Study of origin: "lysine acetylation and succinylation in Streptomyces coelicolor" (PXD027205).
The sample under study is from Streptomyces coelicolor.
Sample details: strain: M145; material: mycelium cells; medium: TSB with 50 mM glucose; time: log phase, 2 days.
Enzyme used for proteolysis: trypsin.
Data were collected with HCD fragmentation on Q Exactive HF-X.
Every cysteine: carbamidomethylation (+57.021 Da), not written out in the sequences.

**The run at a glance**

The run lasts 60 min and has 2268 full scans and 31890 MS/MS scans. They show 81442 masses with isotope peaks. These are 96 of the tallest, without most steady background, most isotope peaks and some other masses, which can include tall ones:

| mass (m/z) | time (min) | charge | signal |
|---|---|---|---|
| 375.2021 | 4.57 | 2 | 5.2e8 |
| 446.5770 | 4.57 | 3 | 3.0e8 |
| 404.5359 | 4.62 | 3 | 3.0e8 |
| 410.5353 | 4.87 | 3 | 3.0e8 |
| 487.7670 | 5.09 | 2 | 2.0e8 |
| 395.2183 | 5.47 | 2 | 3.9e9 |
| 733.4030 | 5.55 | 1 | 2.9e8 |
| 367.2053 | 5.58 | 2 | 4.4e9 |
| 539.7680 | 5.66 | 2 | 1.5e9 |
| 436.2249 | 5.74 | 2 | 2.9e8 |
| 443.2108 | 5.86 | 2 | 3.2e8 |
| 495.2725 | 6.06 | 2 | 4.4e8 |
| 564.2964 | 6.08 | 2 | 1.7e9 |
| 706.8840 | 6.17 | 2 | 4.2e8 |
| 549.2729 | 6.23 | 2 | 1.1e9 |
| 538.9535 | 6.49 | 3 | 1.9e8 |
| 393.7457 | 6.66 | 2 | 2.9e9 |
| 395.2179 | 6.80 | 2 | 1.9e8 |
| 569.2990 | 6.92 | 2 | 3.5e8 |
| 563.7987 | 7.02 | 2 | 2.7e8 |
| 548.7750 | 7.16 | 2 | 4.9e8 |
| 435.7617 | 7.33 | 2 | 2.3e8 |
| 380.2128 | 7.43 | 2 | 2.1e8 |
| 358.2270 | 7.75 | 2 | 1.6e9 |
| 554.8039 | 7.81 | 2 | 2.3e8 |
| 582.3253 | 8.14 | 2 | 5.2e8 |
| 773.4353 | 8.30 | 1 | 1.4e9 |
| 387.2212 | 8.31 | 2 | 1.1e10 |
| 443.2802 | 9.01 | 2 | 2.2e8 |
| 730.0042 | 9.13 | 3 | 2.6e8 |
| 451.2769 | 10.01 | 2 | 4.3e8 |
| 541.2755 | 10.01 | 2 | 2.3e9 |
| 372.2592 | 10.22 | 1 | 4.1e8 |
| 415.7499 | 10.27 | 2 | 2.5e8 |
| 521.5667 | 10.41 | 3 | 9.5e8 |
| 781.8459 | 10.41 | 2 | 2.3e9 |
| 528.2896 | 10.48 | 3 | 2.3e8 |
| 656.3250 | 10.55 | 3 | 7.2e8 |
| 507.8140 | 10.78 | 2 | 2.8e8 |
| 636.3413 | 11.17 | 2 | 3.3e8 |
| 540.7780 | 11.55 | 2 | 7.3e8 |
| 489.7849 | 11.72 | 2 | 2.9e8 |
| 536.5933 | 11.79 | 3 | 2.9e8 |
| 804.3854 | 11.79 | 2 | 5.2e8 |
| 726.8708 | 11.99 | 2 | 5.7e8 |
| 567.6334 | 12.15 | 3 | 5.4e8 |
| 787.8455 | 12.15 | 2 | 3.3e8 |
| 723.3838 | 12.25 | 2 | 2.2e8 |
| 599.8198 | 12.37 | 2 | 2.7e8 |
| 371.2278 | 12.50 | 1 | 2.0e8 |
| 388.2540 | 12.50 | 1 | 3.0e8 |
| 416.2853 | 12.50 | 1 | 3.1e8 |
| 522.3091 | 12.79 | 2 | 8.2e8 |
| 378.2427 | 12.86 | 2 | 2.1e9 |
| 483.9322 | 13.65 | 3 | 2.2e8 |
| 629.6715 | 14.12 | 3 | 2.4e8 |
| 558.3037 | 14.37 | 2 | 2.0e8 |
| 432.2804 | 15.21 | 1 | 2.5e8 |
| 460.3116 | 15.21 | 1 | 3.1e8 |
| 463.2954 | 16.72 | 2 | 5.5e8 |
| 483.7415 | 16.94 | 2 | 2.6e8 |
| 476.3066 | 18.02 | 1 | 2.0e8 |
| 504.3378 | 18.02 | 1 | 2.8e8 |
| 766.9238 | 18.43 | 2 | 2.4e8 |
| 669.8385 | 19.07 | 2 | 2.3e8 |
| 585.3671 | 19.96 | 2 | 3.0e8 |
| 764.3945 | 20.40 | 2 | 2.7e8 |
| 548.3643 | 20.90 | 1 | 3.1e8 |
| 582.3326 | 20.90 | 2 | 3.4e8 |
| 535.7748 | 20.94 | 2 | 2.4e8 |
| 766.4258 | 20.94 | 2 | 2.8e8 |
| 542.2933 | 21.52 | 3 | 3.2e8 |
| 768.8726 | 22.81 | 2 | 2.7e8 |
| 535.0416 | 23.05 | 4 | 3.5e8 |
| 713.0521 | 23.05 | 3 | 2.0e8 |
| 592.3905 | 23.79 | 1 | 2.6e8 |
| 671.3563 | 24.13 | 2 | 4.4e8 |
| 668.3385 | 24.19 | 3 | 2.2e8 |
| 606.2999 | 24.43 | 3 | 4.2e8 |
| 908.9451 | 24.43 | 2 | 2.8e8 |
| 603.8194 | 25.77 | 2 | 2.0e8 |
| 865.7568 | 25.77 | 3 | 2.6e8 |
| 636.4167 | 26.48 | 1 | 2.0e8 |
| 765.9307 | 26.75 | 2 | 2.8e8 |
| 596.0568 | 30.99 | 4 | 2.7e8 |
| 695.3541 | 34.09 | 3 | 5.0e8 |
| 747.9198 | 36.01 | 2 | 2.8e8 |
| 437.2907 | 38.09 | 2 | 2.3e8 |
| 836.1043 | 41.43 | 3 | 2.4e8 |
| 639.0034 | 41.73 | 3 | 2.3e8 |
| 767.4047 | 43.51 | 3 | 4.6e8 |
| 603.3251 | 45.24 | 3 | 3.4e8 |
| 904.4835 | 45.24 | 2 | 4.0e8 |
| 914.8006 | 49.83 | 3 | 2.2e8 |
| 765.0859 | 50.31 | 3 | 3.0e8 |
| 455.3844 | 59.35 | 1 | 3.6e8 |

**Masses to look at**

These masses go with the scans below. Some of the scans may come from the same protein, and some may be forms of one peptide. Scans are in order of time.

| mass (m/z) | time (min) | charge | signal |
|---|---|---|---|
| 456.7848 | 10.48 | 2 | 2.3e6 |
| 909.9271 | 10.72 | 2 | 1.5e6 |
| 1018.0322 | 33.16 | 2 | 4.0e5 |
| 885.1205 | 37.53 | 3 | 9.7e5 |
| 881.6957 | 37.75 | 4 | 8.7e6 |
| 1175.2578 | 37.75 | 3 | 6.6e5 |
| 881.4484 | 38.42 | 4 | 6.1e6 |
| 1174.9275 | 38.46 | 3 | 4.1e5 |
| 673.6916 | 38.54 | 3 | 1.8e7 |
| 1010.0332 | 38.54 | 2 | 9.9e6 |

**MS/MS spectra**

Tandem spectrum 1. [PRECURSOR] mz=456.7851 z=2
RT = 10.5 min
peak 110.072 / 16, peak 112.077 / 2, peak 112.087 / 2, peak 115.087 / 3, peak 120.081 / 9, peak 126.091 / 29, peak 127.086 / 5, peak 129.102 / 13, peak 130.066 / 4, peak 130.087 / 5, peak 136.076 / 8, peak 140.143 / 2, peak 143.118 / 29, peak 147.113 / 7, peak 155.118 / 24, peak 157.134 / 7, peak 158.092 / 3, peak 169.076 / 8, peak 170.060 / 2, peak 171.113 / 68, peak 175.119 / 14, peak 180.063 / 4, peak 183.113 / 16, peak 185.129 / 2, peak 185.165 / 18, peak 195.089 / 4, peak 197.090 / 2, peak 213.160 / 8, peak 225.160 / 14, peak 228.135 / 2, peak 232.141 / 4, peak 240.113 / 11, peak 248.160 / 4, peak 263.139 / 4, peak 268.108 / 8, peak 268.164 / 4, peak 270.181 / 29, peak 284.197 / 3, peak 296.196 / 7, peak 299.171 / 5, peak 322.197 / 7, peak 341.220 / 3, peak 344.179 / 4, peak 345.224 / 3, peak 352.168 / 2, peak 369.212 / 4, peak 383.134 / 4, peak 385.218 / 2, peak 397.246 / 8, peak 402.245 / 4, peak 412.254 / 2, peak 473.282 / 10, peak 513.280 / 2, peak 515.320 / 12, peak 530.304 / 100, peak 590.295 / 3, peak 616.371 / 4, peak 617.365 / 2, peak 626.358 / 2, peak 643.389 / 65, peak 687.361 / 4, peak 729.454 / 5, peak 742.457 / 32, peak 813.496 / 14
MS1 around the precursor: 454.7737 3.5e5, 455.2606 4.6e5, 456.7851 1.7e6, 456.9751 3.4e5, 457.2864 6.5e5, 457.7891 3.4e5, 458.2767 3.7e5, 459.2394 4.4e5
Possible identities:
  VAVLGAK[+42.0106]GR (prob. 0.99)
Source protein: 4-hydroxy-tetrahydrodipicolinate reductase (dapB, O86836)
Peak identities:
peak 110.072 / 16 unknown, peak 112.077 / 2 unknown, peak 112.087 / 2 imm(R-NH3), peak 115.087 / 3 unknown, peak 120.081 / 9 unknown, peak 126.091 / 29 imm(K(ac)-NH3), peak 127.086 / 5 unknown, peak 129.102 / 13 unknown, peak 130.066 / 4 unknown, peak 130.087 / 5 unknown, peak 136.076 / 8 unknown, peak 140.143 / 2 unknown, peak 143.118 / 29 a2, peak 147.113 / 7 unknown, peak 155.118 / 24 unknown, peak 157.134 / 7 unknown, peak 158.092 / 3 y1-NH3, peak 169.076 / 8 unknown, peak 170.060 / 2 unknown, peak 171.113 / 68 b2, peak 175.119 / 14 y1, peak 180.063 / 4 unknown, peak 183.113 / 16 unknown, peak 185.129 / 2 unknown, peak 185.165 / 18 int(VL-CO), peak 195.089 / 4 unknown, peak 197.090 / 2 unknown, peak 213.160 / 8 int(VL), peak 225.160 / 14 unknown, peak 228.135 / 2 int(K[+42.0106]G), peak 232.141 / 4 y2, peak 240.113 / 11 unknown, peak 248.160 / 4 unknown, peak 263.139 / 4 unknown, peak 268.108 / 8 unknown, peak 268.164 / 4 unknown, peak 270.181 / 29 b3, peak 284.197 / 3 int(AVL), peak 296.196 / 7 unknown, peak 299.171 / 5 int(GAK[+42.0106]), peak 322.197 / 7 y6^2, peak 341.220 / 3 b7^2, peak 344.179 / 4 unknown, peak 345.224 / 3 unknown, peak 352.168 / 2 unknown, peak 369.212 / 4 unknown, peak 383.134 / 4 unknown, peak 385.218 / 2 y3-NH3, peak 397.246 / 8 unknown, peak 402.245 / 4 y3, peak 412.254 / 2 int(LGAK[+42.0106]), peak 473.282 / 10 y4, peak 513.280 / 2 y5-NH3, peak 515.320 / 12 unknown, peak 530.304 / 100 y5, peak 590.295 / 3 unknown, peak 616.371 / 4 unknown, peak 617.365 / 2 unknown, peak 626.358 / 2 y6-NH3, peak 643.389 / 65 y6, peak 687.361 / 4 unknown, peak 729.454 / 5 unknown, peak 742.457 / 32 y7, peak 813.496 / 14 y8

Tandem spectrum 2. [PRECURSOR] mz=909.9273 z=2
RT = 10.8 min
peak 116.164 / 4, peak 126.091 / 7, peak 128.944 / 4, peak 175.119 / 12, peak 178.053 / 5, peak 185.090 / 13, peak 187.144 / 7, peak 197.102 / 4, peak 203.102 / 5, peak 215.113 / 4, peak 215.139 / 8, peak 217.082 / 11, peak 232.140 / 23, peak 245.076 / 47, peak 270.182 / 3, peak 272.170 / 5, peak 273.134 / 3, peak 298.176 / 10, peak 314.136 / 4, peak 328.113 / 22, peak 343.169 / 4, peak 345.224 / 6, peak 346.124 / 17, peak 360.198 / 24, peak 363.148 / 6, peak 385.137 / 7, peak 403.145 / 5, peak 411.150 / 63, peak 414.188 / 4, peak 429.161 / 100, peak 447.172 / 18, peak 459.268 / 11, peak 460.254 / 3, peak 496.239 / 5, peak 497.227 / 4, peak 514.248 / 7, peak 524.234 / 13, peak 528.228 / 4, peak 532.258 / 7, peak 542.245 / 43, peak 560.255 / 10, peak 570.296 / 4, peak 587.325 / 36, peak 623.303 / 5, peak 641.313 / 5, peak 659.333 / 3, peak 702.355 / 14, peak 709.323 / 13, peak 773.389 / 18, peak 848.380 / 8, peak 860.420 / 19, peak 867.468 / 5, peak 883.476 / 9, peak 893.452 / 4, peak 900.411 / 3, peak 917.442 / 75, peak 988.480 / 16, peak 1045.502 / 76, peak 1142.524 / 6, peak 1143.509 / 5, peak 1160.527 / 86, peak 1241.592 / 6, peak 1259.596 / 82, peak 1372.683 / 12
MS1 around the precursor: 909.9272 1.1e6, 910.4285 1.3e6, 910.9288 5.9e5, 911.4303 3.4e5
Possible identities:
  DETTIVDGAGSADQVQGR (prob. 0.99)
Source protein: Chaperonin GroEL 2 (groEL2, Q9KXU5)
Peak identities:
peak 116.164 / 4 unknown, peak 126.091 / 7 unknown, peak 128.944 / 4 unknown, peak 175.119 / 12 y1, peak 178.053 / 5 unknown, peak 185.090 / 13 int(TT-H2O), peak 187.144 / 7 int(TI-CO), peak 197.102 / 4 unknown, peak 203.102 / 5 int(TT), peak 215.113 / 4 y2-NH3, peak 215.139 / 8 int(TI), peak 217.082 / 11 a2, peak 232.140 / 23 y2, peak 245.076 / 47 b2, peak 270.182 / 3 unknown, peak 272.170 / 5 unknown, peak 273.134 / 3 unknown, peak 298.176 / 10 unknown, peak 314.136 / 4 unknown, peak 328.113 / 22 b3-H2O, peak 343.169 / 4 y3-NH3, peak 345.224 / 6 unknown, peak 346.124 / 17 b3, peak 360.198 / 24 y3, peak 363.148 / 6 unknown, peak 385.137 / 7 unknown, peak 403.145 / 5 unknown, peak 411.150 / 63 unknown, peak 414.188 / 4 unknown, peak 429.161 / 100 b4-H2O, peak 447.172 / 18 b4, peak 459.268 / 11 y4, peak 460.254 / 3 unknown, peak 496.239 / 5 unknown, peak 497.227 / 4 unknown, peak 514.248 / 7 y11-H2O^2, peak 524.234 / 13 unknown, peak 528.228 / 4 unknown, peak 532.258 / 7 a5, peak 542.245 / 43 b5-H2O, peak 560.255 / 10 b5, peak 570.296 / 4 y5-NH3, peak 587.325 / 36 y5, peak 623.303 / 5 unknown, peak 641.313 / 5 b6-H2O, peak 659.333 / 3 unknown, peak 702.355 / 14 y6, peak 709.323 / 13 unknown, peak 773.389 / 18 y7, peak 848.380 / 8 unknown, peak 860.420 / 19 y8, peak 867.468 / 5 unknown, peak 883.476 / 9 unknown, peak 893.452 / 4 unknown, peak 900.411 / 3 y9-NH3, peak 917.442 / 75 y9, peak 988.480 / 16 y10, peak 1045.502 / 76 y11, peak 1142.524 / 6 y12-H2O, peak 1143.509 / 5 y12-NH3, peak 1160.527 / 86 y12, peak 1241.592 / 6 y13-H2O, peak 1259.596 / 82 y13, peak 1372.683 / 12 y14

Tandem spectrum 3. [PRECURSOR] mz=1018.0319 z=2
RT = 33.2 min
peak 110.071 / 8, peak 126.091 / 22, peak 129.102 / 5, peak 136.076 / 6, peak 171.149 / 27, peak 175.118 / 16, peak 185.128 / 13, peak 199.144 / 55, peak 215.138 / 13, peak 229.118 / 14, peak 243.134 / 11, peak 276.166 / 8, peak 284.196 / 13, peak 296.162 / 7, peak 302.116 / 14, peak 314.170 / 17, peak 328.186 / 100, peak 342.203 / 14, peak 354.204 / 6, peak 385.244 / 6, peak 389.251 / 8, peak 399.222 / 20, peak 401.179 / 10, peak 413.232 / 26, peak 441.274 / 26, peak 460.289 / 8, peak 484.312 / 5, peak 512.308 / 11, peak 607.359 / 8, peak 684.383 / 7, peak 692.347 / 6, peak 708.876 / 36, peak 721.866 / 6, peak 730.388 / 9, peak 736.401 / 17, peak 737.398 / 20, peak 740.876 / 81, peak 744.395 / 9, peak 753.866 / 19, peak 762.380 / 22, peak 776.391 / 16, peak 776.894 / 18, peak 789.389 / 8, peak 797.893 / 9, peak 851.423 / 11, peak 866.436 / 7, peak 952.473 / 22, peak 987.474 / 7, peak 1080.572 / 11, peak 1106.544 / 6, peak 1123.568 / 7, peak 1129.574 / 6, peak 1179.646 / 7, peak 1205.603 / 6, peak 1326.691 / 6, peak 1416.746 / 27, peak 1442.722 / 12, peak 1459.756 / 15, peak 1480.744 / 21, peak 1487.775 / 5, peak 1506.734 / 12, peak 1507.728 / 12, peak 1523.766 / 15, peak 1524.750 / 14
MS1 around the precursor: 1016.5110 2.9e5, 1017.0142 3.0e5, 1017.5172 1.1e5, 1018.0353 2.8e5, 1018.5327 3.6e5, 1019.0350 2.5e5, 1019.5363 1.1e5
Possible identities: no peptide assigned

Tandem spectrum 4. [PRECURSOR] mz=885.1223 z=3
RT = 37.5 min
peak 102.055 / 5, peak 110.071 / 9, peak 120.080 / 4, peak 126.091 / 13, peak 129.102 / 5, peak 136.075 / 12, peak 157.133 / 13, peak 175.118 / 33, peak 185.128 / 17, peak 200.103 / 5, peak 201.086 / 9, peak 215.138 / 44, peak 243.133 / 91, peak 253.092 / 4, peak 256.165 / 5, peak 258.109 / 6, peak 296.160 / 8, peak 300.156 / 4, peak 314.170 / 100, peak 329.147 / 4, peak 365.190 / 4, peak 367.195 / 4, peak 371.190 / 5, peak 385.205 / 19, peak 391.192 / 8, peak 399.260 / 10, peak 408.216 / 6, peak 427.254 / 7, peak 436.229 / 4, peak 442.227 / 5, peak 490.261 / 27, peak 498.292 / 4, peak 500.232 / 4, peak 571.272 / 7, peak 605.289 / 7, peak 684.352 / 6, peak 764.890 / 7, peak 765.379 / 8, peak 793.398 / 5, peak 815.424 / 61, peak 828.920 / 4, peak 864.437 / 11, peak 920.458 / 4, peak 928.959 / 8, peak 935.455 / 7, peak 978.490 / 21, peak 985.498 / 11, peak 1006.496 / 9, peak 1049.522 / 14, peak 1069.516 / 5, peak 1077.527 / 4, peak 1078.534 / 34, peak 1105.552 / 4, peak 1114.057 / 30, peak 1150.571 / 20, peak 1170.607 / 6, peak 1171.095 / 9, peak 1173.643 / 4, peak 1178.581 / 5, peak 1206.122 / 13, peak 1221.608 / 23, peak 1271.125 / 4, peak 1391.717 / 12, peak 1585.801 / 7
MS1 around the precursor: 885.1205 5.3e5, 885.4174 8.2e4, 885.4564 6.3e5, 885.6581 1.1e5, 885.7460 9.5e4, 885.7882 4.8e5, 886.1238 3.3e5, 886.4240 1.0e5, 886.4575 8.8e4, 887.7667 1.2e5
Possible identities:
  IEALAGEIEAAGHK[+42.0106]ATAYPLDVTDR (prob. 0.99)
Source protein: Oxidoreductase (SCO3298, Q9X890)
Peak identities:
peak 102.055 / 5 imm(E), peak 110.071 / 9 imm(H), peak 120.080 / 4 unknown, peak 126.091 / 13 imm(K(ac)-NH3), peak 129.102 / 5 unknown, peak 136.075 / 12 imm(Y), peak 157.133 / 13 int(AL-CO), peak 175.118 / 33 y1, peak 185.128 / 17 int(AL), peak 200.103 / 5 int(AAG), peak 201.086 / 9 int(EA), peak 215.138 / 44 a2, peak 243.133 / 91 b2, peak 253.092 / 4 unknown, peak 256.165 / 5 int(ALA), peak 258.109 / 6 int(AGE), peak 296.160 / 8 b3-H2O, peak 300.156 / 4 int(GEI), peak 314.170 / 100 b3, peak 329.147 / 4 int(EAAG), peak 365.190 / 4 int(GHK[+42.0106]), peak 367.195 / 4 unknown, peak 371.190 / 5 int(LAGE), peak 385.205 / 19 int(EALA), peak 391.192 / 8 y3, peak 399.260 / 10 a4, peak 408.216 / 6 y7^2, peak 427.254 / 7 b4, peak 436.229 / 4 int(AGHK[+42.0106]), peak 442.227 / 5 unknown, peak 490.261 / 27 y4, peak 498.292 / 4 b5, peak 500.232 / 4 unknown, peak 571.272 / 7 unknown, peak 605.289 / 7 y5, peak 684.352 / 6 b7, peak 764.890 / 7 y13^2, peak 765.379 / 8 unknown, peak 793.398 / 5 y14^2, peak 815.424 / 61 y7, peak 828.920 / 4 y15^2, peak 864.437 / 11 y16^2, peak 920.458 / 4 unknown, peak 928.959 / 8 y17^2, peak 935.455 / 7 unknown, peak 978.490 / 21 y8, peak 985.498 / 11 y18^2, peak 1006.496 / 9 unknown, peak 1049.522 / 14 y9, peak 1069.516 / 5 y20-H2O^2, peak 1077.527 / 4 unknown, peak 1078.534 / 34 y20^2, peak 1105.552 / 4 unknown, peak 1114.057 / 30 y21^2, peak 1150.571 / 20 y10, peak 1170.607 / 6 unknown, peak 1171.095 / 9 unknown, peak 1173.643 / 4 unknown, peak 1178.581 / 5 unknown, peak 1206.122 / 13 y23^2, peak 1221.608 / 23 y11, peak 1271.125 / 4 unknown, peak 1391.717 / 12 y12, peak 1585.801 / 7 y14

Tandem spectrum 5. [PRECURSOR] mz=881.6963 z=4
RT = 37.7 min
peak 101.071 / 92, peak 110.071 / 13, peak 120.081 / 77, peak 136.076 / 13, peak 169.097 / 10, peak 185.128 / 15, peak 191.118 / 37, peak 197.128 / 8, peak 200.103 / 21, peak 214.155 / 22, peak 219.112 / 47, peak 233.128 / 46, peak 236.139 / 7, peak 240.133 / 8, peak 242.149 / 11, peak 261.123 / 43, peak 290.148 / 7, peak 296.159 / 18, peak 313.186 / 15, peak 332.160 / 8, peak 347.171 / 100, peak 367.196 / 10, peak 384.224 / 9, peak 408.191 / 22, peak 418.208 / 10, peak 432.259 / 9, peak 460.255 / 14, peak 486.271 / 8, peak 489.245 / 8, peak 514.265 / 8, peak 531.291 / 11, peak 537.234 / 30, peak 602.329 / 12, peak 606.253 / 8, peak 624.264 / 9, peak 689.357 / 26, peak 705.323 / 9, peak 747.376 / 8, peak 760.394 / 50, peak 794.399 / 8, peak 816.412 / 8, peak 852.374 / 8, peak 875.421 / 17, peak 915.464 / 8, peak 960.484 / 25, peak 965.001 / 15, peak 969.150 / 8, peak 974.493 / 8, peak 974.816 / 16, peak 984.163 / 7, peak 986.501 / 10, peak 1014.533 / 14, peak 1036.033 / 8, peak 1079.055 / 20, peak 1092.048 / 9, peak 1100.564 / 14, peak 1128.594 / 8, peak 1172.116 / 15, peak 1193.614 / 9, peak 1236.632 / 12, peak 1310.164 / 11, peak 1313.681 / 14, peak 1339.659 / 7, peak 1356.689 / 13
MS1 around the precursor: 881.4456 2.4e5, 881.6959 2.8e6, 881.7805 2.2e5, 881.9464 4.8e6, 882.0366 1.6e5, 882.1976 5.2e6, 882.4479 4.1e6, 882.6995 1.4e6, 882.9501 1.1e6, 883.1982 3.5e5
Possible identities: no reliable match

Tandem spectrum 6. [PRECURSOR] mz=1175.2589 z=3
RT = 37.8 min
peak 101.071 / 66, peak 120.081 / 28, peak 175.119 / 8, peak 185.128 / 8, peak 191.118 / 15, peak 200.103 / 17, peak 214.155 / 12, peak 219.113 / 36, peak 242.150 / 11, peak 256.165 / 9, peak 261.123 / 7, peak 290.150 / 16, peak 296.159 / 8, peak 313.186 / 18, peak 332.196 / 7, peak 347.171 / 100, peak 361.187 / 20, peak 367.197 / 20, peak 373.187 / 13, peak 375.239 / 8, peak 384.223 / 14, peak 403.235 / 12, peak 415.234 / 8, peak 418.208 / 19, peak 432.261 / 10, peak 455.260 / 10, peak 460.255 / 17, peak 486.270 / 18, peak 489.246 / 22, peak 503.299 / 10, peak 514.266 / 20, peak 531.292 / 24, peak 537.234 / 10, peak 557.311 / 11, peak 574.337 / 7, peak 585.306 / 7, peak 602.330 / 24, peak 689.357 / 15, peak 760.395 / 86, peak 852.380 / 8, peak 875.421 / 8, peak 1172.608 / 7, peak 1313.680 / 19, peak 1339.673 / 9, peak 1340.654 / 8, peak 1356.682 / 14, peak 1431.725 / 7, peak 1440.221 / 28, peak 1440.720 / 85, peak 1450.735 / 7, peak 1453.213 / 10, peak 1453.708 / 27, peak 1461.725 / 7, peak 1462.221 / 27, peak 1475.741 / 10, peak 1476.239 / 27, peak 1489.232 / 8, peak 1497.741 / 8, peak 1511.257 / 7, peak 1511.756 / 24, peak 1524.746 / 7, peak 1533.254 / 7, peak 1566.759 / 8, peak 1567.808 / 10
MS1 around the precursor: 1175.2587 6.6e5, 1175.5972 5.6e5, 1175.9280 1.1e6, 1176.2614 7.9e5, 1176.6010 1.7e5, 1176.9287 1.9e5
Possible identities: not identified

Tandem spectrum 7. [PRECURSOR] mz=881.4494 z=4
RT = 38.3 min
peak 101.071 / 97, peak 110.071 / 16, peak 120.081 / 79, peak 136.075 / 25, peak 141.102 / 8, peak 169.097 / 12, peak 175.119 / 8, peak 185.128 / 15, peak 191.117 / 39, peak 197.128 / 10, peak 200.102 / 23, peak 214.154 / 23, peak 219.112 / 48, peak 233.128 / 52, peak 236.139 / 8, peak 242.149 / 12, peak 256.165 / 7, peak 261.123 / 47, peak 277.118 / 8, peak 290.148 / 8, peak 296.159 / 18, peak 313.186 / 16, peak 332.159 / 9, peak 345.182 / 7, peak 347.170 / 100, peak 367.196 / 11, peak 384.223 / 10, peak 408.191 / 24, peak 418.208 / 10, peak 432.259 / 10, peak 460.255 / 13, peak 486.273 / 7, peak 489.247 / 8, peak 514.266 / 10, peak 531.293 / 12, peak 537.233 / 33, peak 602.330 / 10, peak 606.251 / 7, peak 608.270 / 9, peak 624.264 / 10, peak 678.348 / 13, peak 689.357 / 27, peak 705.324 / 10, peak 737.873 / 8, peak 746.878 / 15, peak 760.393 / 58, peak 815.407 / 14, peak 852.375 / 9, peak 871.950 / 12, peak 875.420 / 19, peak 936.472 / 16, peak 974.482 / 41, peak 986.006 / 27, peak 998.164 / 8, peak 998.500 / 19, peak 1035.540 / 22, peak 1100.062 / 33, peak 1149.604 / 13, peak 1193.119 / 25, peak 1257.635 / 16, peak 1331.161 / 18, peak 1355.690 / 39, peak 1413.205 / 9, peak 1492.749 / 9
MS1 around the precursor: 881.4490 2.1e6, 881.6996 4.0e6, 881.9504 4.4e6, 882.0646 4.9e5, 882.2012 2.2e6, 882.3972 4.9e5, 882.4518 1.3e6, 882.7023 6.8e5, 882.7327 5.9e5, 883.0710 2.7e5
Possible identities:
  FAQIAAPYFESVEVVELHHPNK[+42.0106]VDAPSGTATR (prob. 0.99)
Source protein: 4-hydroxy-tetrahydrodipicolinate reductase (dapB, O86836)
Peak identities:
peak 101.071 / 97 imm(Q), peak 110.071 / 16 imm(H), peak 120.081 / 79 imm(F), peak 136.075 / 25 imm(Y), peak 141.102 / 8 int(AP-CO), peak 169.097 / 12 int(AP), peak 175.119 / 8 y1, peak 185.128 / 15 int(IA), peak 191.117 / 39 a2, peak 197.128 / 10 unknown, peak 200.102 / 23 int(AQ), peak 214.154 / 23 int(QI-CO), peak 219.112 / 48 b2, peak 233.128 / 52 int(PY-CO), peak 236.139 / 8 unknown, peak 242.149 / 12 int(QI), peak 256.165 / 7 int(IAA), peak 261.123 / 47 int(PY), peak 277.118 / 8 int(FE), peak 290.148 / 8 unknown, peak 296.159 / 18 unknown, peak 313.186 / 16 int(AQI), peak 332.159 / 9 int(APY), peak 345.182 / 7 y7^2, peak 347.170 / 100 b3, peak 367.196 / 11 unknown, peak 384.223 / 10 int(NK[+42.0106]V), peak 408.191 / 24 int(PYF), peak 418.208 / 10 unknown, peak 432.259 / 10 a4, peak 460.255 / 13 b4, peak 486.273 / 7 unknown, peak 489.247 / 8 unknown, peak 514.266 / 10 b5-NH3, peak 531.293 / 12 b5, peak 537.233 / 33 int(PYFE), peak 602.330 / 10 b6, peak 606.251 / 7 unknown, peak 608.270 / 9 unknown, peak 624.264 / 10 int(PYFES), peak 678.348 / 13 y13^2, peak 689.357 / 27 y7, peak 705.324 / 10 unknown, peak 737.873 / 8 y14-H2O^2, peak 746.878 / 15 y14^2, peak 760.393 / 58 y8, peak 815.407 / 14 y15^2, peak 852.375 / 9 unknown, peak 871.950 / 12 y16^2, peak 875.420 / 19 y9, peak 936.472 / 16 y17^2, peak 974.482 / 41 y10, peak 986.006 / 27 y18^2, peak 998.164 / 8 y27^3, peak 998.500 / 19 y27^3+i, peak 1035.540 / 22 y19^2, peak 1100.062 / 33 y20^2, peak 1149.604 / 13 y21^2, peak 1193.119 / 25 y22^2, peak 1257.635 / 16 y23^2, peak 1331.161 / 18 y24^2, peak 1355.690 / 39 y13, peak 1413.205 / 9 unknown, peak 1492.749 / 9 y14

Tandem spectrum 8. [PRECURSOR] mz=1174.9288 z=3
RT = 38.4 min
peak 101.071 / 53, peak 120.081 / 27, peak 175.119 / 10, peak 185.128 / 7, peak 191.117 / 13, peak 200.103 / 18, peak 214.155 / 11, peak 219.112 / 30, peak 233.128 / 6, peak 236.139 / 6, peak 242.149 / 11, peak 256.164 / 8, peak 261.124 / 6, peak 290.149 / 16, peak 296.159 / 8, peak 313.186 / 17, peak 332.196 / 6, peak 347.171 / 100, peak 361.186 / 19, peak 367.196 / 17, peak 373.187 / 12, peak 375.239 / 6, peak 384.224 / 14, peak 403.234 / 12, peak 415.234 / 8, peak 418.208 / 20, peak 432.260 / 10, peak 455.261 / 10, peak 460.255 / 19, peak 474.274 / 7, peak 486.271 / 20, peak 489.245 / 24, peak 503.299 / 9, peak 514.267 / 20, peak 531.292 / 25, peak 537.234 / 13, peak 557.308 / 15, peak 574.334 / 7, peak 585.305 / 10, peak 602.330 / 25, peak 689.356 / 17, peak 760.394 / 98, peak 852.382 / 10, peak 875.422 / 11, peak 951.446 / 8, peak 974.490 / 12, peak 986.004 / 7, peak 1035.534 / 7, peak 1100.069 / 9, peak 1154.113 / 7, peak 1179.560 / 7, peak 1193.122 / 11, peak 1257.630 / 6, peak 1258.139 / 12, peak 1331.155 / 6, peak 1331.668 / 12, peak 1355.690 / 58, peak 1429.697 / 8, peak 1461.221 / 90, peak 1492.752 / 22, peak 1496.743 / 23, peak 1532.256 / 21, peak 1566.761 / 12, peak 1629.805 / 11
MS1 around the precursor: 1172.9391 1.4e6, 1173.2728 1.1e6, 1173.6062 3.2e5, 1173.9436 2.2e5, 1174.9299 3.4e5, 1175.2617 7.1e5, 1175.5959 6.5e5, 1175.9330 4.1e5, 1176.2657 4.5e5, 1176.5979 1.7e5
The same neutral mass as scan 7, in a different charge state and at about the same time. Recurring here: scan 7's y10, y13, y14, y18^2, y19^2, y20^2, y23^2 and y24^2.
Possible identities:
  FAQIAAPYFESVEVVELHHPNK[+42.0106]VDAPSGTATR (prob. 0.99)
Source protein: 4-hydroxy-tetrahydrodipicolinate reductase (dapB, O86836)
Peak identities:
peak 101.071 / 53 imm(Q), peak 120.081 / 27 imm(F), peak 175.119 / 10 y1, peak 185.128 / 7 int(IA), peak 191.117 / 13 a2, peak 200.103 / 18 int(AQ), peak 214.155 / 11 int(QI-CO), peak 219.112 / 30 b2, peak 233.128 / 6 int(PY-CO), peak 236.139 / 6 unknown, peak 242.149 / 11 int(QI), peak 256.164 / 8 int(IAA), peak 261.124 / 6 int(PY), peak 290.149 / 16 unknown, peak 296.159 / 8 unknown, peak 313.186 / 17 int(AQI), peak 332.196 / 6 unknown, peak 347.171 / 100 b3, peak 361.186 / 19 unknown, peak 367.196 / 17 unknown, peak 373.187 / 12 unknown, peak 375.239 / 6 unknown, peak 384.224 / 14 int(NK[+42.0106]V), peak 403.234 / 12 unknown, peak 415.234 / 8 unknown, peak 418.208 / 20 unknown, peak 432.260 / 10 a4, peak 455.261 / 10 unknown, peak 460.255 / 19 b4, peak 474.274 / 7 unknown, peak 486.271 / 20 unknown, peak 489.245 / 24 unknown, peak 503.299 / 9 a5, peak 514.267 / 20 b5-NH3, peak 531.292 / 25 b5, peak 537.234 / 13 int(PYFE), peak 557.308 / 15 unknown, peak 574.334 / 7 a6, peak 585.305 / 10 b6-NH3, peak 602.330 / 25 b6, peak 689.356 / 17 y7, peak 760.394 / 98 y8, peak 852.382 / 10 unknown, peak 875.422 / 11 y9, peak 951.446 / 8 unknown, peak 974.490 / 12 y10, peak 986.004 / 7 y18^2, peak 1035.534 / 7 y19^2, peak 1100.069 / 9 y20^2, peak 1154.113 / 7 unknown, peak 1179.560 / 7 unknown, peak 1193.122 / 11 unknown, peak 1257.630 / 6 y23^2, peak 1258.139 / 12 y23^2+i, peak 1331.155 / 6 y24^2, peak 1331.668 / 12 y24^2+i, peak 1355.690 / 58 y13, peak 1429.697 / 8 unknown, peak 1461.221 / 90 y26^2, peak 1492.752 / 22 y14, peak 1496.743 / 23 y27^2, peak 1532.256 / 21 y28^2, peak 1566.761 / 12 unknown, peak 1629.805 / 11 y15

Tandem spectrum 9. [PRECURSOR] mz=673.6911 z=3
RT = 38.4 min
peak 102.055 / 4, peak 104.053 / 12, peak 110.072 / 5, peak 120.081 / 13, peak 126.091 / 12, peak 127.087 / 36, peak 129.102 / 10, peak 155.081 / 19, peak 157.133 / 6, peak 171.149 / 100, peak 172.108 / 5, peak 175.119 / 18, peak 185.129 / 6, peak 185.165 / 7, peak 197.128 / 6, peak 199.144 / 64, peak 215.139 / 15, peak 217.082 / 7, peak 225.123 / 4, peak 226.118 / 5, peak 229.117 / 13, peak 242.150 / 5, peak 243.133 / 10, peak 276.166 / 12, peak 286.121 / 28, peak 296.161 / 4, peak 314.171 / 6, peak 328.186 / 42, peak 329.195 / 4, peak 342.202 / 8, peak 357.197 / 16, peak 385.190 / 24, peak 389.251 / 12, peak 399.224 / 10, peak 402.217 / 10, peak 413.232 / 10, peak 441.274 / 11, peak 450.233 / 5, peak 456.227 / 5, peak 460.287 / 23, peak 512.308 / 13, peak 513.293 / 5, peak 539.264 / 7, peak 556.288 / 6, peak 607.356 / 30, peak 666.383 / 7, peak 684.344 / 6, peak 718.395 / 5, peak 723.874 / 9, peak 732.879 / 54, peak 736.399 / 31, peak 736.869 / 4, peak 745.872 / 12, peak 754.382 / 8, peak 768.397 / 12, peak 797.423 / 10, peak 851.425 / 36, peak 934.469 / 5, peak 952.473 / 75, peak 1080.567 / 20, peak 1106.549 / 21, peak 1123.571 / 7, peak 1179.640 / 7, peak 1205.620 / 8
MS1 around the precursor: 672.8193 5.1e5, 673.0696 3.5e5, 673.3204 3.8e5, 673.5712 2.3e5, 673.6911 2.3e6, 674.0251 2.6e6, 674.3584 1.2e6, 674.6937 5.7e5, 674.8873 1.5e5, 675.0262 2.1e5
Possible identities:
  VVEIAPGMVK[+43.0058]TDEFALTR (prob. 0.90)
Source protein: Oxidoreductase (SCO3298, Q9X890)
Peak identities:
peak 102.055 / 4 imm(E), peak 104.053 / 12 imm(M), peak 110.072 / 5 unknown, peak 120.081 / 13 imm(F), peak 126.091 / 12 unknown, peak 127.087 / 36 int(PG-CO), peak 129.102 / 10 unknown, peak 155.081 / 19 int(PG), peak 157.133 / 6 int(IA-CO), peak 171.149 / 100 a2, peak 172.108 / 5 unknown, peak 175.119 / 18 y1, peak 185.129 / 6 int(IA), peak 185.165 / 7 unknown, peak 197.128 / 6 int(LT-H2O), peak 199.144 / 64 b2, peak 215.139 / 15 int(LT), peak 217.082 / 7 int(TD), peak 225.123 / 4 int(EI-H2O), peak 226.118 / 5 int(APG), peak 229.117 / 13 int(VE), peak 242.150 / 5 unknown, peak 243.133 / 10 int(EI), peak 276.166 / 12 y2, peak 286.121 / 28 int(PGM), peak 296.161 / 4 int(EIA-H2O), peak 314.171 / 6 int(EIA), peak 328.186 / 42 b3, peak 329.195 / 4 unknown, peak 342.202 / 8 int(VEI), peak 357.197 / 16 unknown, peak 385.190 / 24 int(PGMV), peak 389.251 / 12 y3, peak 399.224 / 10 unknown, peak 402.217 / 10 int(MVK[+43.0058]), peak 413.232 / 10 unknown, peak 441.274 / 11 b4, peak 450.233 / 5 unknown, peak 456.227 / 5 unknown, peak 460.287 / 23 y4, peak 512.308 / 13 b5, peak 513.293 / 5 unknown, peak 539.264 / 7 unknown, peak 556.288 / 6 int(PGMVK[+43.0058]), peak 607.356 / 30 y5, peak 666.383 / 7 b7, peak 684.344 / 6 unknown, peak 718.395 / 5 unknown, peak 723.874 / 9 unknown, peak 732.879 / 54 unknown, peak 736.399 / 31 y6, peak 736.869 / 4 unknown, peak 745.872 / 12 y13-NH3^2, peak 754.382 / 8 y13^2, peak 768.397 / 12 unknown, peak 797.423 / 10 b8, peak 851.425 / 36 y7, peak 934.469 / 5 y8-H2O, peak 952.473 / 75 y8, peak 1080.567 / 20 unknown, peak 1106.549 / 21 y9-NH3, peak 1123.571 / 7 y9, peak 1179.640 / 7 unknown, peak 1205.620 / 8 y10-NH3

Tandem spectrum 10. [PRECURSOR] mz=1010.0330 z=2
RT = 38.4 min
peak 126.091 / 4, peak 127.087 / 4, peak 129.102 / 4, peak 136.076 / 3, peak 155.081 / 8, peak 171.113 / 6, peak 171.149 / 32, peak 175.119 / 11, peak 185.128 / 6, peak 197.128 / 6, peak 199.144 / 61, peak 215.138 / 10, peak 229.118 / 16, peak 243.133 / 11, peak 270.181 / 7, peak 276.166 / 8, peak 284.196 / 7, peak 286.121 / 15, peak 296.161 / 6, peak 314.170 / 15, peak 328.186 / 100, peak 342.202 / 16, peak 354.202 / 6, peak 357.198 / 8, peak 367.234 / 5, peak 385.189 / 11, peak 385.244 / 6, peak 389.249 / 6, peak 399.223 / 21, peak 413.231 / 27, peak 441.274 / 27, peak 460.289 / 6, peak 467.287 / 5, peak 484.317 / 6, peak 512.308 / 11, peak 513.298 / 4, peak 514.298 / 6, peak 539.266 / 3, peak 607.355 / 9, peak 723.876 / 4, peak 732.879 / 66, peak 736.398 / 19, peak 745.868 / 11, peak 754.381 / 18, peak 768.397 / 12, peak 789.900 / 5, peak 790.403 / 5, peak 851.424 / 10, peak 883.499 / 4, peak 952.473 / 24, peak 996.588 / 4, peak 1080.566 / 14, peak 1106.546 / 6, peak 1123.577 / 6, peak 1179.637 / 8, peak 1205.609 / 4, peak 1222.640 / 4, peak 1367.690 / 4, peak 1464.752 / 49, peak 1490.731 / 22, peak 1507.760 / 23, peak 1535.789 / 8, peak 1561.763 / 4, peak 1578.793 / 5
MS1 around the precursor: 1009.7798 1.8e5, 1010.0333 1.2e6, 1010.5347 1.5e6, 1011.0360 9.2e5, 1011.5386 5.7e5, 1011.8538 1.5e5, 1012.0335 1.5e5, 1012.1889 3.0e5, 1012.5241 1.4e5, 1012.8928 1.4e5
Same neutral mass as scan 9, at another charge and at about the same time. Recurring here: scan 9's y3, y4, y5, y6, y7, y8, y9 and y13^2.
Possible identities:
  VVEIAPGMVK[+43.0058]TDEFALTR (prob. 0.85)
Source protein: Oxidoreductase (SCO3298, Q9X890)
Peak identities:
peak 126.091 / 4 unknown, peak 127.087 / 4 int(PG-CO), peak 129.102 / 4 unknown, peak 136.076 / 3 unknown, peak 155.081 / 8 int(PG), peak 171.113 / 6 unknown, peak 171.149 / 32 a2, peak 175.119 / 11 y1, peak 185.128 / 6 int(IA), peak 197.128 / 6 int(LT-H2O), peak 199.144 / 61 b2, peak 215.138 / 10 int(LT), peak 229.118 / 16 int(VE), peak 243.133 / 11 int(EI), peak 270.181 / 7 unknown, peak 276.166 / 8 y2, peak 284.196 / 7 unknown, peak 286.121 / 15 int(PGM), peak 296.161 / 6 int(EIA-H2O), peak 314.170 / 15 int(EIA), peak 328.186 / 100 b3, peak 342.202 / 16 int(VEI), peak 354.202 / 6 unknown, peak 357.198 / 8 unknown, peak 367.234 / 5 unknown, peak 385.189 / 11 int(PGMV), peak 385.244 / 6 unknown, peak 389.249 / 6 y3, peak 399.223 / 21 unknown, peak 413.231 / 27 unknown, peak 441.274 / 27 b4, peak 460.289 / 6 y4, peak 467.287 / 5 unknown, peak 484.317 / 6 unknown, peak 512.308 / 11 b5, peak 513.298 / 4 unknown, peak 514.298 / 6 unknown, peak 539.266 / 3 unknown, peak 607.355 / 9 y5, peak 723.876 / 4 unknown, peak 732.879 / 66 unknown, peak 736.398 / 19 y6, peak 745.868 / 11 y13-NH3^2, peak 754.381 / 18 y13^2, peak 768.397 / 12 unknown, peak 789.900 / 5 y14^2, peak 790.403 / 5 y14^2+i, peak 851.424 / 10 y7, peak 883.499 / 4 unknown, peak 952.473 / 24 y8, peak 996.588 / 4 unknown, peak 1080.566 / 14 unknown, peak 1106.546 / 6 y9-NH3, peak 1123.577 / 6 y9, peak 1179.637 / 8 unknown, peak 1205.609 / 4 y10-NH3, peak 1222.640 / 4 y10, peak 1367.690 / 4 unknown, peak 1464.752 / 49 unknown, peak 1490.731 / 22 y13-NH3, peak 1507.760 / 23 y13, peak 1535.789 / 8 unknown, peak 1561.763 / 4 y14-NH3, peak 1578.793 / 5 y14

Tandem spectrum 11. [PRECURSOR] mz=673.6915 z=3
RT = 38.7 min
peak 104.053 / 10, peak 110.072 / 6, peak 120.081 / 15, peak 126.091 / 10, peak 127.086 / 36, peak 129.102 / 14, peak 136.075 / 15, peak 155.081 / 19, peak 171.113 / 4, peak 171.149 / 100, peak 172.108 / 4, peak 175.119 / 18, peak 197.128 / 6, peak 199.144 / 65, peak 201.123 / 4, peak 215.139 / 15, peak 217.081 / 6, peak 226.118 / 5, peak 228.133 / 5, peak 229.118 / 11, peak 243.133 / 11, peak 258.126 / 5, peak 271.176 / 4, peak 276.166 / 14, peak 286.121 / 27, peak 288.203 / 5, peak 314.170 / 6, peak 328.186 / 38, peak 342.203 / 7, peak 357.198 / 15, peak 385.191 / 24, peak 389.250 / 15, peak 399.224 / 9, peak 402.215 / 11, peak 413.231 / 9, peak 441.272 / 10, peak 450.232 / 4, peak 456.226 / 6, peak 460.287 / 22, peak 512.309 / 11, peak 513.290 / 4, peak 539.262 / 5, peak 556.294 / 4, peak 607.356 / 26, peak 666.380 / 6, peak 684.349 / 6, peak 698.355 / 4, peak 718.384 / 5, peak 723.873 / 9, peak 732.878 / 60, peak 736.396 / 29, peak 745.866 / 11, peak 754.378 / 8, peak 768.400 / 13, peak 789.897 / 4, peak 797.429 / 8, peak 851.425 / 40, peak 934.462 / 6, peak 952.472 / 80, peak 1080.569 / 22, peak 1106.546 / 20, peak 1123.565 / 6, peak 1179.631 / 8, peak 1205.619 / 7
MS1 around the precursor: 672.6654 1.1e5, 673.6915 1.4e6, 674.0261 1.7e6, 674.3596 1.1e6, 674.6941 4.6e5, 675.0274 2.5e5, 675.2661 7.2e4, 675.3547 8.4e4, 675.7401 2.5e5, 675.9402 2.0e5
The same precursor as scan 9 and at about the same time. Shared peaks include that scan's y3, y4, y5, y6, y7, y8, y9 and y13^2.
Possible identities:
  VVEIAPGMVK[+43.0058]TDEFALTR (prob. 0.90)
Source protein: Oxidoreductase (SCO3298, Q9X890)
Peak identities:
peak 104.053 / 10 imm(M), peak 110.072 / 6 unknown, peak 120.081 / 15 imm(F), peak 126.091 / 10 unknown, peak 127.086 / 36 int(PG-CO), peak 129.102 / 14 unknown, peak 136.075 / 15 unknown, peak 155.081 / 19 int(PG), peak 171.113 / 4 unknown, peak 171.149 / 100 a2, peak 172.108 / 4 unknown, peak 175.119 / 18 y1, peak 197.128 / 6 int(LT-H2O), peak 199.144 / 65 b2, peak 201.123 / 4 int(VE-CO), peak 215.139 / 15 int(LT), peak 217.081 / 6 int(TD), peak 226.118 / 5 int(APG), peak 228.133 / 5 unknown, peak 229.118 / 11 int(VE), peak 243.133 / 11 int(EI), peak 258.126 / 5 unknown, peak 271.176 / 4 int(VK[+43.0058]), peak 276.166 / 14 y2, peak 286.121 / 27 int(PGM), peak 288.203 / 5 unknown, peak 314.170 / 6 int(EIA), peak 328.186 / 38 b3, peak 342.203 / 7 int(VEI), peak 357.198 / 15 unknown, peak 385.191 / 24 int(PGMV), peak 389.250 / 15 y3, peak 399.224 / 9 unknown, peak 402.215 / 11 int(MVK[+43.0058]), peak 413.231 / 9 unknown, peak 441.272 / 10 b4, peak 450.232 / 4 unknown, peak 456.226 / 6 unknown, peak 460.287 / 22 y4, peak 512.309 / 11 b5, peak 513.290 / 4 unknown, peak 539.262 / 5 unknown, peak 556.294 / 4 int(PGMVK[+43.0058]), peak 607.356 / 26 y5, peak 666.380 / 6 b7, peak 684.349 / 6 unknown, peak 698.355 / 4 unknown, peak 718.384 / 5 y6-H2O, peak 723.873 / 9 unknown, peak 732.878 / 60 unknown, peak 736.396 / 29 y6, peak 745.866 / 11 y13-NH3^2, peak 754.378 / 8 y13^2, peak 768.400 / 13 unknown, peak 789.897 / 4 y14^2, peak 797.429 / 8 unknown, peak 851.425 / 40 y7, peak 934.462 / 6 y8-H2O, peak 952.472 / 80 y8, peak 1080.569 / 22 unknown, peak 1106.546 / 20 y9-NH3, peak 1123.565 / 6 y9, peak 1179.631 / 8 unknown, peak 1205.619 / 7 y10-NH3

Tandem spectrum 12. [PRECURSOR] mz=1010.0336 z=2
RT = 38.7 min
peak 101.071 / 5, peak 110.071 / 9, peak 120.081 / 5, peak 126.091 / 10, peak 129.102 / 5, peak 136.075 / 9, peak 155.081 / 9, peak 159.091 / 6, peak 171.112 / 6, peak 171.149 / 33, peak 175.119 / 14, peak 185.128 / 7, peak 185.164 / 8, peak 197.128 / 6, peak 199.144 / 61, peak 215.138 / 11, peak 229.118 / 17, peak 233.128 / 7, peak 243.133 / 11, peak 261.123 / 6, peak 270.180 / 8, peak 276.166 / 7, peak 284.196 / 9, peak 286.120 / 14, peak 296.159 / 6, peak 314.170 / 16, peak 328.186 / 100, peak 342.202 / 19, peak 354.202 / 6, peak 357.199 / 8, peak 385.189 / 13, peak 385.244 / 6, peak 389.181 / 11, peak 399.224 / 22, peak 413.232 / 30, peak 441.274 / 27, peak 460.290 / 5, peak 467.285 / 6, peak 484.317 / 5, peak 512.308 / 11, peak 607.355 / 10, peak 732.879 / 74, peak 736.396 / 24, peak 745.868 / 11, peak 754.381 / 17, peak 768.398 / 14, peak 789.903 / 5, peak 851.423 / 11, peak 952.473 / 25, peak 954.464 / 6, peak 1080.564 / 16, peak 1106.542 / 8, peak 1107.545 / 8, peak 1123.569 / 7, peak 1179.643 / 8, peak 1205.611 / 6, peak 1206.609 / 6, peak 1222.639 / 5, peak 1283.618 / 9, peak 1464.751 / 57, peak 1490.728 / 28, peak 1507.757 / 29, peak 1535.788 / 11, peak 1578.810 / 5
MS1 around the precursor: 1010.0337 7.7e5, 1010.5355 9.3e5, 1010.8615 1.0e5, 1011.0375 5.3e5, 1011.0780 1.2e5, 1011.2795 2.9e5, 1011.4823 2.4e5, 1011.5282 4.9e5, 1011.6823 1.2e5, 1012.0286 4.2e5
Same neutral mass as scan 11, at another charge and at about the same time. Recurring here: scan 11's y4, y5, y6, y7, y8, y9, y13^2 and y14^2.
Possible identities:
  VVEIAPGMVK[+43.0058]TDEFALTR (prob. 0.85)
Source protein: Oxidoreductase (SCO3298, Q9X890)
Peak identities:
peak 101.071 / 5 unknown, peak 110.071 / 9 unknown, peak 120.081 / 5 imm(F), peak 126.091 / 10 unknown, peak 129.102 / 5 unknown, peak 136.075 / 9 unknown, peak 155.081 / 9 int(PG), peak 159.091 / 6 unknown, peak 171.112 / 6 unknown, peak 171.149 / 33 a2, peak 175.119 / 14 y1, peak 185.128 / 7 int(IA), peak 185.164 / 8 unknown, peak 197.128 / 6 int(LT-H2O), peak 199.144 / 61 b2, peak 215.138 / 11 int(LT), peak 229.118 / 17 int(VE), peak 233.128 / 7 unknown, peak 243.133 / 11 int(EI), peak 261.123 / 6 unknown, peak 270.180 / 8 unknown, peak 276.166 / 7 y2, peak 284.196 / 9 unknown, peak 286.120 / 14 int(PGM), peak 296.159 / 6 int(EIA-H2O), peak 314.170 / 16 int(EIA), peak 328.186 / 100 b3, peak 342.202 / 19 int(VEI), peak 354.202 / 6 unknown, peak 357.199 / 8 unknown, peak 385.189 / 13 int(PGMV), peak 385.244 / 6 unknown, peak 389.181 / 11 unknown, peak 399.224 / 22 unknown, peak 413.232 / 30 unknown, peak 441.274 / 27 b4, peak 460.290 / 5 y4, peak 467.285 / 6 unknown, peak 484.317 / 5 unknown, peak 512.308 / 11 b5, peak 607.355 / 10 y5, peak 732.879 / 74 unknown, peak 736.396 / 24 y6, peak 745.868 / 11 y13-NH3^2, peak 754.381 / 17 y13^2, peak 768.398 / 14 unknown, peak 789.903 / 5 y14^2, peak 851.423 / 11 y7, peak 952.473 / 25 y8, peak 954.464 / 6 unknown, peak 1080.564 / 16 unknown, peak 1106.542 / 8 y9-NH3, peak 1107.545 / 8 y9-NH3+i, peak 1123.569 / 7 y9, peak 1179.643 / 8 unknown, peak 1205.611 / 6 y10-NH3, peak 1206.609 / 6 y10-NH3+i, peak 1222.639 / 5 y10, peak 1283.618 / 9 unknown, peak 1464.751 / 57 unknown, peak 1490.728 / 28 y13-NH3, peak 1507.757 / 29 y13, peak 1535.788 / 11 unknown, peak 1578.810 / 5 unknown

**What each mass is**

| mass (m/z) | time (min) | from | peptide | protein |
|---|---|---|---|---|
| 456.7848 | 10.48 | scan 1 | VAVLGAK[+42.0106]GR | dapB |
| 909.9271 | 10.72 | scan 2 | DETTIVDGAGSADQVQGR | groEL2 |
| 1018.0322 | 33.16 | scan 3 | unlabelled | - |
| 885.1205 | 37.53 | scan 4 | IEALAGEIEAAGHK[+42.0106]ATAYPLDVTDR | Oxidoreductase (Q9X890) |
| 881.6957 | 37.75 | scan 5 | unlabelled | - |
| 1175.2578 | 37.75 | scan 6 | unlabelled | - |
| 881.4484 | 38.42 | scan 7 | FAQIAAPYFESVEVVELHHPNK[+42.0106]VDAPSGTATR | dapB |
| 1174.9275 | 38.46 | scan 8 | FAQIAAPYFESVEVVELHHPNK[+42.0106]VDAPSGTATR | dapB |
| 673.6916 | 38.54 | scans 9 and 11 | VVEIAPGMVK[+43.0058]TDEFALTR | Oxidoreductase (Q9X890) |
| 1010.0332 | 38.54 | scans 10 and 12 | VVEIAPGMVK[+43.0058]TDEFALTR | Oxidoreductase (Q9X890) |

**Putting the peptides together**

- Scans 1, 7 and 8: 2 peptides of 4-hydroxy-tetrahydrodipicolinate reductase (dapB, O86836). These scans cover residues 6-14 and 118-149 of its 250 residues.
- Scans 4, 9, 10, 11 and 12: 2 peptides of Oxidoreductase (SCO3298, Q9X890). These scans cover residues 49-73 and 183-200 of its 260 residues.